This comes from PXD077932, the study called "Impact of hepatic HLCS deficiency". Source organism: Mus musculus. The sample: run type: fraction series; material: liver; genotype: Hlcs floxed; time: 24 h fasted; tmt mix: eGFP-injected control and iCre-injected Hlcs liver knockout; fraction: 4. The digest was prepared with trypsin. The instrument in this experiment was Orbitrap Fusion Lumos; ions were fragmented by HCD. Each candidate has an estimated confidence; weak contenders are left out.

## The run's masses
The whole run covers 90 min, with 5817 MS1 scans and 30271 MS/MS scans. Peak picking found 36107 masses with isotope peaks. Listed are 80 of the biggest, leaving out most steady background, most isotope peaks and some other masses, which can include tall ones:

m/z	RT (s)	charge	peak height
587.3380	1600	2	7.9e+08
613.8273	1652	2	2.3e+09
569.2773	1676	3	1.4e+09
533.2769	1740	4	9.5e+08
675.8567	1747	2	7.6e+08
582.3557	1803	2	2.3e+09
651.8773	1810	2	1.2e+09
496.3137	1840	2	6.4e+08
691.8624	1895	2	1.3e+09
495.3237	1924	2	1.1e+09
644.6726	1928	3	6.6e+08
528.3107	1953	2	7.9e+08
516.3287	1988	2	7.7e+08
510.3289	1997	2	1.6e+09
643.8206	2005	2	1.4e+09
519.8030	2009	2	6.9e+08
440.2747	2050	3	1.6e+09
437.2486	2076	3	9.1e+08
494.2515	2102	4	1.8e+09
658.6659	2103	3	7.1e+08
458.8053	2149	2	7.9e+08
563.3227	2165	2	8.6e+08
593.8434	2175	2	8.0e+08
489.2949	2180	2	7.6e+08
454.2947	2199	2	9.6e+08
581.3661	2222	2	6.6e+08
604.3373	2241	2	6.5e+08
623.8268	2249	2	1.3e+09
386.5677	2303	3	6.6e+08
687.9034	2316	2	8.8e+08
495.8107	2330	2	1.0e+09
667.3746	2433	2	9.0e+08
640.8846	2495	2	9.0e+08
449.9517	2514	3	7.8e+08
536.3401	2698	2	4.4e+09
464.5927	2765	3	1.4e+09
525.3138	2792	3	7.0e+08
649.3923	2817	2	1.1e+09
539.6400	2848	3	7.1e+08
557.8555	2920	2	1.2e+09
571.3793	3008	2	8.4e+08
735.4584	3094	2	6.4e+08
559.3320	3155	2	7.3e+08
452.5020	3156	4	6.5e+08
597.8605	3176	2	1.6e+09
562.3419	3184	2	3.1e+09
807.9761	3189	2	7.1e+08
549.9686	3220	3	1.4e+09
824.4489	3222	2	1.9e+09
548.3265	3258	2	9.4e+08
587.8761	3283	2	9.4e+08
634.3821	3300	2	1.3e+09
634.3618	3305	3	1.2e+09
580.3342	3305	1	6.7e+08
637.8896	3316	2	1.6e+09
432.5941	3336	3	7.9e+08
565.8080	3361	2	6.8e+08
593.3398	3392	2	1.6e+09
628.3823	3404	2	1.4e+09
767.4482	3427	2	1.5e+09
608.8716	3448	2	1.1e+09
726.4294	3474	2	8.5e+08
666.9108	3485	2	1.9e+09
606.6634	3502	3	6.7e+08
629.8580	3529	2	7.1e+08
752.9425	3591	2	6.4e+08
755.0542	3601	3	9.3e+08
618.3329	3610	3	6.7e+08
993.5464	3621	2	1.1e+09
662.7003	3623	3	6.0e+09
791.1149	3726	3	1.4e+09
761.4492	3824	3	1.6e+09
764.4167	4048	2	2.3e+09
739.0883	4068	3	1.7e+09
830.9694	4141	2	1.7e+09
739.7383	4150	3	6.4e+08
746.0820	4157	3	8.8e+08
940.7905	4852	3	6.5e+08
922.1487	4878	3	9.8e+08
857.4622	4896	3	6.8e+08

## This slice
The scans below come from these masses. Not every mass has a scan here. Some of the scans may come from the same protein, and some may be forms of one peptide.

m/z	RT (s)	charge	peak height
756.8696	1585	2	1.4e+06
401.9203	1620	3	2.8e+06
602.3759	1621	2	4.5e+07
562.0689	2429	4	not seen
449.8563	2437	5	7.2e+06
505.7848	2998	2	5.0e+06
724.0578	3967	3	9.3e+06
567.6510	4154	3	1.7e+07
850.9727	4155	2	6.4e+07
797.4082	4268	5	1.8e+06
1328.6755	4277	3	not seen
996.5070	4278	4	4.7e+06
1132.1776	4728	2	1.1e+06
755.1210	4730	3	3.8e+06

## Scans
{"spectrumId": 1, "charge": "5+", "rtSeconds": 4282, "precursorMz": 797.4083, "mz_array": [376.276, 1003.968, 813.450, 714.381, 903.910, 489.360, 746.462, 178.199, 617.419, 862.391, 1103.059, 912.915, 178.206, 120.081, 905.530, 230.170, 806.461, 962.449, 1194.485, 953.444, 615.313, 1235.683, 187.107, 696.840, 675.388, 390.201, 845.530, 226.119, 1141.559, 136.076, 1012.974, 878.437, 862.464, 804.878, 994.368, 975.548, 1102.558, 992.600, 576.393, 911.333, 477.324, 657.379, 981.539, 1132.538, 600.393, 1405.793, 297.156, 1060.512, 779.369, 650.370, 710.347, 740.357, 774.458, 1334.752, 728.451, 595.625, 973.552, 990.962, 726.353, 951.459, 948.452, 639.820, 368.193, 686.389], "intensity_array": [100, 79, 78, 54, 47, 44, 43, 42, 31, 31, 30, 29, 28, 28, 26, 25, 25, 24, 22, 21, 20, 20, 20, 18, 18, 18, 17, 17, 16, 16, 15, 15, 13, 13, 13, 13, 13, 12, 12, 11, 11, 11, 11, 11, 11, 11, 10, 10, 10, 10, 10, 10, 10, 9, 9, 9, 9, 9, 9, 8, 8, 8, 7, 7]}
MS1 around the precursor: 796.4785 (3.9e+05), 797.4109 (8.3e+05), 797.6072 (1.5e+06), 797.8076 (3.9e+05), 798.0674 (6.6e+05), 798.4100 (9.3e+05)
Ion assignments: y_1 +K[+229.1629] 376.276, y_2 +L 489.360, y_3 +Q 617.419, y_4 +E 746.462, y_5 +V 845.530, y_6 +F 992.600, y_8 +NE 1235.683, y_9 +V 1334.752, y_10 +A 1405.793, b_1 +[+229.1629]-C[+57.0215] 390.201, b_4 +PAG 615.313, b_5 +V 714.381, b_6 +V 813.450, b_8 +PA 981.539, b_10 2+ +C[+57.0215]H 639.820, b_11 2+ +N 696.840, b_12 2+ +S 740.357, b_13 2+ +E 804.878, b_14 2+ +D 862.391, b_15 2+ +T 912.915, b_16 2+ +V 962.449, b_17 2+ +T 1012.974, y_3-NH3 600.393, y_4-H2O 728.451, b_15-H2O 2+ 903.910, b_16-H2O 2+ 953.444, b_17-H2O 2+ 1003.968, b_18-H2O 2+ 1060.512, b_20-H2O 2+ 1132.538, a_5 686.389, internal-PQ 226.119, internal-PQA 297.156, internal-PQAA 368.193, immonium F 120.081, tag ion 230.170
Peptide matches:
1. [+229.1629]-C[+57.0215]PAGVVPAC[+57.0215]HNSEDTVTISGPQAAVNEFVEQLK[+229.1629], probability 99%
Protein: Fatty acid synthase (Fasn, P19096)

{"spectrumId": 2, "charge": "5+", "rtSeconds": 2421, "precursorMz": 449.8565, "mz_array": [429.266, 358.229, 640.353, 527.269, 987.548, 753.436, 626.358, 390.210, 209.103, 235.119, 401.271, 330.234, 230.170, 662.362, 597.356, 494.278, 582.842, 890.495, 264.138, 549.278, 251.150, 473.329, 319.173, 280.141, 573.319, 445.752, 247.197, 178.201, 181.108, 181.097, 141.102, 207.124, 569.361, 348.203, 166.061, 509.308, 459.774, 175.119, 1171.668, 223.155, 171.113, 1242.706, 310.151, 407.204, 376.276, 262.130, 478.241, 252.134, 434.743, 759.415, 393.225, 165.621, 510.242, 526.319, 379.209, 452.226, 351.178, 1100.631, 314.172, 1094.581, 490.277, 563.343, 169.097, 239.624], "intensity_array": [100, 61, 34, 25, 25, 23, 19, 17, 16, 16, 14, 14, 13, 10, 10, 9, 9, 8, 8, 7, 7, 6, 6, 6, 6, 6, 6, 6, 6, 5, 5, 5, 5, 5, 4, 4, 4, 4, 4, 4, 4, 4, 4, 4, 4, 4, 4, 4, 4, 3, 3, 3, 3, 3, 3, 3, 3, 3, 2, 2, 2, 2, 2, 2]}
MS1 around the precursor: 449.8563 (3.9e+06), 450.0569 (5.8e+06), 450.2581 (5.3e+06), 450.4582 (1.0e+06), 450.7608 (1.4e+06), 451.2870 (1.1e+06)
Ion assignments: y_1 +R 175.119, y_3 +SG 319.173, y_4 +A 390.210, y_5 +H 527.269, y_5 2+ 264.138, y_6 +L 640.353, y_7 +L 753.436, y_8 +H 890.495, y_8 2+ 445.752, y_9 +P 987.548, y_9 2+ 494.278, y_10 +L 1100.631, y_11 +A 1171.668, y_12 +A 1242.706, b_1 +[+229.1629]-Q 358.229, b_2 +A 429.266, b_3 +P 526.319, b_4 +A 597.356, b_10 2+ 573.319, y_5-NH3 510.242, a_1 330.234, a_2 401.271, a_4 569.361, internal-AP-CO 141.102, internal-AP 169.097, internal-AH-CO 181.108, internal-PH-CO 207.124, internal-AH 209.103, internal-HL-CO 223.155, internal-PH 235.119, internal-HL 251.150, internal-AHA 280.141, internal-TAH 310.151, internal-LPH 348.203, internal-AHAA 351.178, internal-HAAL 393.225, internal-PTAH 407.204, internal-PTAHA 478.241, internal-PTAHAA 549.278, tag ion 230.170
Peptide matches:
1. [+229.1629]-QAPAPTAHAALPHLLHASGR, probability 99%
Protein: Fatty acid synthase (Fasn, P19096)

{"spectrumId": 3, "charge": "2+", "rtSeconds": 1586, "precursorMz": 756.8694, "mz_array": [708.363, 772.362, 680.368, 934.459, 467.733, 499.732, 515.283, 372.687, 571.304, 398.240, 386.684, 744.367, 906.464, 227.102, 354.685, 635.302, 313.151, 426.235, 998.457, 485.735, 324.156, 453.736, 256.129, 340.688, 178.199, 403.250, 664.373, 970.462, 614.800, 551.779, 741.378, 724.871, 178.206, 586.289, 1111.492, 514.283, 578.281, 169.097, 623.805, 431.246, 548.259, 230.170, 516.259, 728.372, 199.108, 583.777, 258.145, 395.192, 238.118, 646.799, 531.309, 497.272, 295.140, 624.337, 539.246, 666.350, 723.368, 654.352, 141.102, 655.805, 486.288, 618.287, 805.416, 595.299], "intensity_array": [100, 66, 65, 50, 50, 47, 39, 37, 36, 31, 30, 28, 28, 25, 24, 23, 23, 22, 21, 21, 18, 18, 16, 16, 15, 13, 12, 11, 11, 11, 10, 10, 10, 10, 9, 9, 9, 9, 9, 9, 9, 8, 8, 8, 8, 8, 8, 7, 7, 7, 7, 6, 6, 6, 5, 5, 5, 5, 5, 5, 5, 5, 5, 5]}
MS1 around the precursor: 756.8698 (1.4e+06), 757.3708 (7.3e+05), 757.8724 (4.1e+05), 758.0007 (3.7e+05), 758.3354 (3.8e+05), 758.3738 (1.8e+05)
Ion assignments: y_6 515.283, y_8 +PE 741.378, b_2 +[+229.1629]-SN 431.246, b_3 +M[+15.9949] 578.281, b_4 +G 635.302, b_5 +H 772.362, b_7 +PE 998.457, b_7 2+ 499.732, b_8 2+ +P 548.259, b_9 2+ +A 583.777, b_11 2+ +SG 655.805, y_6-H2O 497.272, y_8-H2O 723.368, b_3-CH4SO 514.283, b_4-CH4SO 571.304, b_5-CH4SO 708.363, b_6-CH4SO 805.416, b_7-CH4SO 934.459, b_11-H2O 2+ 646.799, a_2 403.250, a_5 744.367, a_7 970.462, precursor-CH4SO 2+ 724.871, internal-PAS-H2O 238.118, internal-PAS 256.129, internal-SGL 258.145, internal-PASG 313.151, internal-PEP 324.156, internal-PEPA 395.192, internal-PASGL 426.235, internal-PEPASG 539.246, tag ion 230.170
Peptide matches:
1. [+229.1629]-SNM[+15.9949]GHPEPASGLA, probability 99%
Protein: Fatty acid synthase (Fasn, P19096)

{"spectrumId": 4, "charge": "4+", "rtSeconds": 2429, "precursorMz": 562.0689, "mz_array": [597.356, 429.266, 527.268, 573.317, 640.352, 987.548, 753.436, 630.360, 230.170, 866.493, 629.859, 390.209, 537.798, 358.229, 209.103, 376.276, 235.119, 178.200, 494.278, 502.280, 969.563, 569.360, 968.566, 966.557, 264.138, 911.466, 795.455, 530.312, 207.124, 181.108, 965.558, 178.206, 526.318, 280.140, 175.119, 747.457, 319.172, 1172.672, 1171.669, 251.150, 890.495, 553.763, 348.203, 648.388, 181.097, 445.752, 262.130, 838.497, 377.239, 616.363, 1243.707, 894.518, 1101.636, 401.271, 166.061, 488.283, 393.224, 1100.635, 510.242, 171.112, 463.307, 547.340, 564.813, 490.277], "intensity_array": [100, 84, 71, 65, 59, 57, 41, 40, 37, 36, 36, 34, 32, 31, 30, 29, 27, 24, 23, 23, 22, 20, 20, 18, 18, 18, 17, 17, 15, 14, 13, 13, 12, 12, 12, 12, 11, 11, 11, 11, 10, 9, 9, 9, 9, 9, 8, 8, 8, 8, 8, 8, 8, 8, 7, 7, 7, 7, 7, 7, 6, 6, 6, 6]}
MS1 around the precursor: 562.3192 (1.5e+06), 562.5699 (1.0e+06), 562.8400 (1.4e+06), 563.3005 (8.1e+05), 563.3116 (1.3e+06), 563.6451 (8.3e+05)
The same neutral mass as scan 2, in a different charge state and at about the same time. The peaks in common include scan 2's y_6, y_7, y_8, y_8 2+, y_9, y_9 2+, y_10 and y_11.
Ion assignments: y_1 +R 175.119, y_3 +SG 319.172, y_4 +A 390.209, y_5 +H 527.268, y_5 2+ 264.138, y_6 +L 640.352, y_7 +L 753.436, y_8 +H 890.495, y_8 2+ 445.752, y_9 +P 987.548, y_9 2+ 494.278, y_10 +L 1100.635, y_11 +A 1171.669, b_1 +[+229.1629]-Q 358.229, b_2 +A 429.266, b_3 +P 526.318, b_4 +A 597.356, b_6 +PT 795.455, b_7 +A 866.493, b_8 2+ +H 502.280, b_9 2+ +A 537.798, b_10 2+ +A 573.317, b_11 2+ +L 629.859, y_5-NH3 510.242, a_2 401.271, a_4 569.360, a_7 838.497, internal-AH-CO 181.108, internal-PH-CO 207.124, internal-AH 209.103, internal-PH 235.119, internal-HL 251.150, internal-AHA 280.140, internal-LPH 348.203, internal-HAAL 393.224, tag ion 230.170, b_11 2+ M+1 630.360, y_10 M+1 1101.636, y_11 M+1 1172.672
Peptide matches:
1. [+229.1629]-QAPAPTAHAALPHLLHASGR, probability 99%
Protein: Fatty acid synthase (Fasn, P19096)

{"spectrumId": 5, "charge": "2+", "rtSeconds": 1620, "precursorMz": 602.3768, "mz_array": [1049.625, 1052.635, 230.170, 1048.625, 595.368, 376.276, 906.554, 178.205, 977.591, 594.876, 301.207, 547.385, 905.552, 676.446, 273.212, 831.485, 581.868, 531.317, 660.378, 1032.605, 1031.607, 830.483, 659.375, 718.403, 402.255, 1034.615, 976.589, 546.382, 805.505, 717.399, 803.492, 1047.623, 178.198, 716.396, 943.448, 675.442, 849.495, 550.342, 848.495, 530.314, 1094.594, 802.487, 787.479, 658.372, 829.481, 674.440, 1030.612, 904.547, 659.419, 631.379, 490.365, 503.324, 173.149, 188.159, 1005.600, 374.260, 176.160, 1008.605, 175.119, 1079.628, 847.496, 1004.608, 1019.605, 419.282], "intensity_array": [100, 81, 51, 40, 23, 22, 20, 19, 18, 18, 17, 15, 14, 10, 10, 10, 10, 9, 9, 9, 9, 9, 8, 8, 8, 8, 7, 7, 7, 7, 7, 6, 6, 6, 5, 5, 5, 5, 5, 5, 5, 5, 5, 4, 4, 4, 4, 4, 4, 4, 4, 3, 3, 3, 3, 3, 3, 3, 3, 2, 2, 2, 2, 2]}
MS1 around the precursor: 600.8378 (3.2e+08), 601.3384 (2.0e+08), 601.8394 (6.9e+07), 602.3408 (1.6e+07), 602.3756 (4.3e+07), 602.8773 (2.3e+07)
Ion assignments: y_1 +K[+229.1629] 376.276, y_3 +GL 546.382, y_4 +Q 674.440, b_1 +[+229.1629]-A 301.207, b_2 +T 402.255, b_3 +Q 530.314, b_4 +Q 658.372, a_1 273.212, a_2 374.260, tag ion 230.170
Peptide matches:
1. [+229.1629]-ATQQGLK[+229.1629], probability 90%
Protein: Fatty acid synthase (Fasn, P19096)

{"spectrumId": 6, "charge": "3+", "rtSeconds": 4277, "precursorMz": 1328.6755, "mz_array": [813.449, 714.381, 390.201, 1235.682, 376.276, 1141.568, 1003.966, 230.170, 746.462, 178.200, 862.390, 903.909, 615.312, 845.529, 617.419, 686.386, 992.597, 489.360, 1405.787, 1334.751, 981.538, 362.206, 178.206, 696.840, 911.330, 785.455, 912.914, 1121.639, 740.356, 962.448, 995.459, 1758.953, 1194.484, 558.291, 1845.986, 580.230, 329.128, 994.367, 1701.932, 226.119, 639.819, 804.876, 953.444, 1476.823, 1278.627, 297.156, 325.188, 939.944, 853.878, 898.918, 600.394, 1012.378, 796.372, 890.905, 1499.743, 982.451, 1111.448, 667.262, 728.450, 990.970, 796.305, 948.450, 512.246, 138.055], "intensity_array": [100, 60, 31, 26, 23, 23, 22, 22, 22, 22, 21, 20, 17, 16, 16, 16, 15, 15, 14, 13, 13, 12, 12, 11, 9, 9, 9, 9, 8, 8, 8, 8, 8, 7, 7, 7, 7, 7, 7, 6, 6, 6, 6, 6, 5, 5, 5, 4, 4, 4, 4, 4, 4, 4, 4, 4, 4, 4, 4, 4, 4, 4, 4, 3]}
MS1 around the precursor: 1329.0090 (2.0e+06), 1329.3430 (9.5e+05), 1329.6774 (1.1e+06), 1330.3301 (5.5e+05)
Ion assignments: y_1 +K[+229.1629] 376.276, y_2 +L 489.360, y_3 +Q 617.419, y_4 +E 746.462, y_5 +V 845.529, y_6 +F 992.597, y_7 +E 1121.639, y_8 +N 1235.682, y_9 +V 1334.751, y_10 +A 1405.787, y_11 +A 1476.823, y_13 +PQ 1701.932, y_14 +G 1758.953, y_15 +S 1845.986, b_1 +[+229.1629]-C[+57.0215] 390.201, b_3 +PA 558.291, b_4 +G 615.312, b_5 +V 714.381, b_6 +V 813.449, b_8 +PA 981.538, b_9 +C[+57.0215] 1141.568, b_10 +H 1278.627, b_10 2+ 639.819, b_11 2+ +N 696.840, b_12 2+ +S 740.356, b_13 2+ +E 804.876, b_14 2+ +D 862.390, b_15 2+ +T 912.914, b_16 2+ +V 962.448, y_3-NH3 600.394, y_4-H2O 728.450, b_14-NH3 2+ 853.878, b_15-H2O 2+ 903.909, b_16-H2O 2+ 953.444, b_17-H2O 2+ 1003.966, a_1 362.206, a_5 686.386, a_6 785.455, internal-PQ 226.119, internal-PQA 297.156, internal-PAGV 325.188, internal-PAC[+57.0215] 329.128, internal-PAC[+57.0215]HN 580.230, internal-PAC[+57.0215]HNS 667.262, tag ion 230.170
Peptide matches:
1. [+229.1629]-C[+57.0215]PAGVVPAC[+57.0215]HNSEDTVTISGPQAAVNEFVEQLK[+229.1629] isolated at M+1, probability 99%
Protein: Fatty acid synthase (Fasn, P19096)

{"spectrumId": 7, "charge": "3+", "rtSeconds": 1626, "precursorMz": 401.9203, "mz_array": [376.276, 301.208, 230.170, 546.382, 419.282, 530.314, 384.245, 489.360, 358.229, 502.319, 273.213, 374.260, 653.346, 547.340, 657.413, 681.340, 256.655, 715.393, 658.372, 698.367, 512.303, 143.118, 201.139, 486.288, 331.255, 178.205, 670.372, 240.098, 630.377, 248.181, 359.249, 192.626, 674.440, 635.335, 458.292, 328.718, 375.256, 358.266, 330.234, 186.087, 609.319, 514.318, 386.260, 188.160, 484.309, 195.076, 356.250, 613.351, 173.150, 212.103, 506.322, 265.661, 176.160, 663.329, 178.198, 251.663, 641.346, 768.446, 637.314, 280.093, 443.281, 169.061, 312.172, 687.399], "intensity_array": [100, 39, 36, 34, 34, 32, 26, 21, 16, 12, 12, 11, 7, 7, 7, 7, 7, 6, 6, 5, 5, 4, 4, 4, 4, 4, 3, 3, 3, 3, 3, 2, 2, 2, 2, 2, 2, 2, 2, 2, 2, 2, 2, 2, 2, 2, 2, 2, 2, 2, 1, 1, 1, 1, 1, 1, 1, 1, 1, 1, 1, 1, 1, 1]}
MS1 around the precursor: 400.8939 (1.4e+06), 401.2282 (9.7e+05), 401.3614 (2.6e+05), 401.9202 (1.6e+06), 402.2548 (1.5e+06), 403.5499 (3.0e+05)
The same neutral mass as scan 5, in a different charge state and at about the same time. Shared peaks include that scan's b_1, b_3, b_4, y_1, y_3 and y_4.
Ion assignments: y_1 +K[+229.1629] 376.276, y_2 +L 489.360, y_3 +G 546.382, y_4 +Q 674.440, b_1 +[+229.1629]-A 301.208, b_3 +TQ 530.314, b_4 +Q 658.372, b_5 +G 715.393, y_1-H2O 358.266, y_1-NH3 359.249, y_4-NH3 657.413, b_2-H2O 384.245, b_3-H2O 512.303, b_4-NH3 641.346, b_5-NH3 698.367, a_1 273.213, a_2 374.260, a_3 502.319, a_4 630.377, a_5 687.399, internal-QG 186.087, tag ion 230.170
Peptide matches:
1. [+229.1629]-ATQQGLK[+229.1629], probability 99%
Protein: Fatty acid synthase (Fasn, P19096)

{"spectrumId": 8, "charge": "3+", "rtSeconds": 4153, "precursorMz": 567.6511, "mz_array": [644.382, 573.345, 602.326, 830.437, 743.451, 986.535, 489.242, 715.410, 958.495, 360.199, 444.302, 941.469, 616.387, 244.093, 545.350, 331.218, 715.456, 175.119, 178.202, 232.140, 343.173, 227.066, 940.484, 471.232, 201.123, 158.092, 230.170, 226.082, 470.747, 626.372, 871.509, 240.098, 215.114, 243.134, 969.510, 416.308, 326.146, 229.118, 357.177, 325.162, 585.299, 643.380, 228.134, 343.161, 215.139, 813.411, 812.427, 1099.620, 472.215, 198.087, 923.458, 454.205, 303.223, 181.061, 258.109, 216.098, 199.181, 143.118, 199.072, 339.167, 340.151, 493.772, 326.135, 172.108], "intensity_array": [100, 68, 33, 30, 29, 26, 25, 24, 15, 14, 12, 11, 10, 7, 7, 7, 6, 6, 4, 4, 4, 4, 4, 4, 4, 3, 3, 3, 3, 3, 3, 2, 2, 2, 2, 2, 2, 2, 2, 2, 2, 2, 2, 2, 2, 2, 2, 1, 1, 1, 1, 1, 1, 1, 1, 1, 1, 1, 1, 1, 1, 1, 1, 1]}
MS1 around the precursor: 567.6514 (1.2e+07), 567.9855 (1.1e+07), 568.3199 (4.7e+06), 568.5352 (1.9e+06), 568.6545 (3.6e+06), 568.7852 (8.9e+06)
Ion assignments: y_1 +R 175.119, y_2 +G 232.140, y_3 +Q 360.199, y_4 +E 489.242, y_5 +L 602.326, y_6 +L 715.410, y_7 +D 830.437, y_8 +Q 958.495, b_1 +[+229.1629]-T 331.218, b_2 +L 444.302, b_3 +E 573.345, b_4 +A 644.382, b_5 +V 743.451, b_6 +Q 871.509, b_7 +D 986.535, b_8 +L 1099.620, y_1-NH3 158.092, y_2-NH3 215.114, y_3-NH3 343.173, y_4-H2O 471.232, y_4-NH3 472.215, y_5-NH3 585.299, y_7-H2O 812.427, y_7-NH3 813.411, y_8-H2O 940.484, y_8-NH3 941.469, y_8-H2O 2+ 470.747, b_4-H2O 626.372, b_7-NH3 969.510, a_1 303.223, a_2 416.308, a_3 545.350, a_4 616.387, a_5 715.456, internal-DL-CO 201.123, internal-LE-CO 215.139, internal-QD-CO 216.098, internal-VQ 228.134, internal-DL 229.118, internal-EQ-H2O 240.098, internal-LE 243.134, internal-QD 244.093, internal-EQ 258.109, internal-VQD 343.161, internal-QDL 357.177, tag ion 230.170
Peptide matches:
1. [+229.1629]-TLEAVQDLLEQGR, probability 99%
Protein: Fatty acid synthase (Fasn, P19096)

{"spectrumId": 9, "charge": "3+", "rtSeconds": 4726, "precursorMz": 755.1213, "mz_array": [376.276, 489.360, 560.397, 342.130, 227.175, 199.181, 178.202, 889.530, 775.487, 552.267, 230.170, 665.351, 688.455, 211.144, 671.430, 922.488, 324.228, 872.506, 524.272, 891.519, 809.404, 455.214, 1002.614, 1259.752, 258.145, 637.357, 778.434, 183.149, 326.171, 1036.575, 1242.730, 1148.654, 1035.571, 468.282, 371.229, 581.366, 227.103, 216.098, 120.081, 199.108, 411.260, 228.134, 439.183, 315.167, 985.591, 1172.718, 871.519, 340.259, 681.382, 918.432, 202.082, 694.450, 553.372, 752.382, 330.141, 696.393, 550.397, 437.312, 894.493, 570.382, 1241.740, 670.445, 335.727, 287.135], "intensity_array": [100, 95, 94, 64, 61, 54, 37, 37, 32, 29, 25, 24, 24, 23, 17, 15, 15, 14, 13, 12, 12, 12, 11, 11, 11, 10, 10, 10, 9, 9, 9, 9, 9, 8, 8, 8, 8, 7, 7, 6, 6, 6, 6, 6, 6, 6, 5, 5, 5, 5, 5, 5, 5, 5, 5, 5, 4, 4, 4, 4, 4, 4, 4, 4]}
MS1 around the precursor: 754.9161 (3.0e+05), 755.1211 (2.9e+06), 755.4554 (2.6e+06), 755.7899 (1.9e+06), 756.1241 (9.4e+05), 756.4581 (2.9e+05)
Ion assignments: y_1 +K[+229.1629] 376.276, y_2 +L 489.360, y_3 +A 560.397, y_4 +Q 688.455, y_5 +S 775.487, y_6 +N 889.530, y_7 +L 1002.614, y_9 +GL 1172.718, y_10 +S 1259.752, b_2 +LL 227.175, b_3 +L 340.259, b_4 +P 437.312, b_6 +ED 681.382, b_7 +P 778.434, b_8 +L 891.519, b_11 +ISG 1148.654, y_4-H2O 670.445, y_4-NH3 671.430, y_6-H2O 871.519, y_6-NH3 872.506, y_7-NH3 985.591, y_10-H2O 1241.740, y_10-NH3 1242.730, a_2 199.181, internal-LP-CO 183.149, internal-PE-CO 199.108, internal-NS 202.082, internal-LP 211.144, internal-SQ 216.098, internal-PE 227.103, internal-LN 228.134, internal-ISG 258.145, internal-SQA 287.135, internal-LNS 315.167, internal-LLP 324.228, internal-DPL 326.171, internal-NSQ 330.141, internal-PED 342.130, internal-LISG 371.229, internal-PLIS 411.260, internal-PEDP 439.183, internal-LPED 455.214, internal-PLISG 468.282, internal-PEDPL 552.267, internal-PLISGL 581.366, internal-PEDPLI 665.351, tag ion 230.170
Peptide matches:
1. LLLPEDPLISGLLNSQALK[+229.1629], probability 99%
Protein: Fatty acid synthase (Fasn, P19096)

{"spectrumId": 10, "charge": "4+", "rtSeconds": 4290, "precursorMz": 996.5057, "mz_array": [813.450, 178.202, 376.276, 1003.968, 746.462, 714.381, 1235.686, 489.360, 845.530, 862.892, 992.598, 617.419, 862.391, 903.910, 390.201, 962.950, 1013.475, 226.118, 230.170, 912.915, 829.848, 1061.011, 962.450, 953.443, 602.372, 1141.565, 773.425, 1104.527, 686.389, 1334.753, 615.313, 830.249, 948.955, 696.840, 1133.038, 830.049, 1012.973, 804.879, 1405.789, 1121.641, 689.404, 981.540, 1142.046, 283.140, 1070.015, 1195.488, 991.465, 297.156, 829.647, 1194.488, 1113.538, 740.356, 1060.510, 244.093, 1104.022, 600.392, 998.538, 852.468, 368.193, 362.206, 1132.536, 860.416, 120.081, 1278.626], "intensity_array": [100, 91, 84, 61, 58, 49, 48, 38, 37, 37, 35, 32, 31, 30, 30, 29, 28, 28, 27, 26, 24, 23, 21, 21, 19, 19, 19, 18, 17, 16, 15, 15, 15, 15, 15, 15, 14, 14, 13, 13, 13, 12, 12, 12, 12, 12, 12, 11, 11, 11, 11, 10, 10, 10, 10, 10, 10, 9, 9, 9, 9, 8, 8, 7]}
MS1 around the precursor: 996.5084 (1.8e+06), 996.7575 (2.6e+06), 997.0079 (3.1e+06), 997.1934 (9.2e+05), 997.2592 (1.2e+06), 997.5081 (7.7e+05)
Same neutral mass as scan 1, at another charge and at about the same time. Shared peaks include that scan's y_2, y_3, y_4, y_5, y_6, y_8, y_9 and y_10.
Ion assignments: y_1 +K[+229.1629] 376.276, y_2 +L 489.360, y_3 +Q 617.419, y_4 +E 746.462, y_5 +V 845.530, y_6 +F 992.598, y_7 +E 1121.641, y_8 +N 1235.686, y_9 +V 1334.753, y_10 +A 1405.789, b_1 +[+229.1629]-C[+57.0215] 390.201, b_4 +PAG 615.313, b_5 +V 714.381, b_6 +V 813.450, b_8 +PA 981.540, b_9 +C[+57.0215] 1141.565, b_10 +H 1278.626, b_11 2+ +N 696.840, b_12 2+ +S 740.356, b_13 2+ +E 804.879, b_14 2+ +D 862.391, b_15 2+ +T 912.915, b_16 2+ +V 962.450, b_17 2+ +T 1012.973, y_3-NH3 600.392, b_15-H2O 2+ 903.910, b_16-H2O 2+ 953.443, b_17-H2O 2+ 1003.968, b_18-H2O 2+ 1060.510, b_18-NH3 2+ 1061.011, b_19-H2O 2+ 1104.022, b_19-NH3 2+ 1104.527, b_20-H2O 2+ 1132.536, b_20-NH3 2+ 1133.038, a_1 362.206, a_5 686.389, internal-PQ 226.118, internal-NE 244.093, internal-GPQ 283.140, internal-PQA 297.156, internal-PQAA 368.193, immonium F 120.081, tag ion 230.170, b_14 2+ M+1 862.892, b_16 2+ M+1 962.950, b_17 2+ M+1 1013.475
Peptide matches:
1. [+229.1629]-C[+57.0215]PAGVVPAC[+57.0215]HNSEDTVTISGPQAAVNEFVEQLK[+229.1629], probability 99%
Protein: Fatty acid synthase (Fasn, P19096)

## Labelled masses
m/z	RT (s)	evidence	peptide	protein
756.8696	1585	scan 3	[+229.1629]-SNM[+15.9949]GHPEPASGLA	Fasn
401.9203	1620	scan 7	[+229.1629]-ATQQGLK[+229.1629]	Fasn
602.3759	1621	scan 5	[+229.1629]-ATQQGLK[+229.1629]	Fasn
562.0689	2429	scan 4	[+229.1629]-QAPAPTAHAALPHLLHASGR	Fasn
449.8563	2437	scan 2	[+229.1629]-QAPAPTAHAALPHLLHASGR	Fasn
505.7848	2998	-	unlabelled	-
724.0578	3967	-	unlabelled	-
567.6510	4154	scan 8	[+229.1629]-TLEAVQDLLEQGR	Fasn
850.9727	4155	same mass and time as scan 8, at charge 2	[+229.1629]-TLEAVQDLLEQGR	Fasn
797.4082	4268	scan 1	[+229.1629]-C[+57.0215]PAGVVPAC[+57.0215]HNSEDTVTISGPQAAVNEFVEQLK[+229.1629]	Fasn
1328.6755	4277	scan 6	[+229.1629]-C[+57.0215]PAGVVPAC[+57.0215]HNSEDTVTISGPQAAVNEFVEQLK[+229.1629] isolated at M+1	Fasn
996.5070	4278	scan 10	[+229.1629]-C[+57.0215]PAGVVPAC[+57.0215]HNSEDTVTISGPQAAVNEFVEQLK[+229.1629]	Fasn
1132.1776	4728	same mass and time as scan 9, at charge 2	LLLPEDPLISGLLNSQALK[+229.1629]	Fasn
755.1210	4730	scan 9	LLLPEDPLISGLLNSQALK[+229.1629]	Fasn

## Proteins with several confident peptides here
- Scans 1, 2, 3, 4, 5, 6, 7, 8, 9 and 10: 6 peptides of Fatty acid synthase (Fasn, P19096). These scans cover residues 327-339, 410-442, 634-666, 1153-1159 and 1202-1220 of its 2504 residues.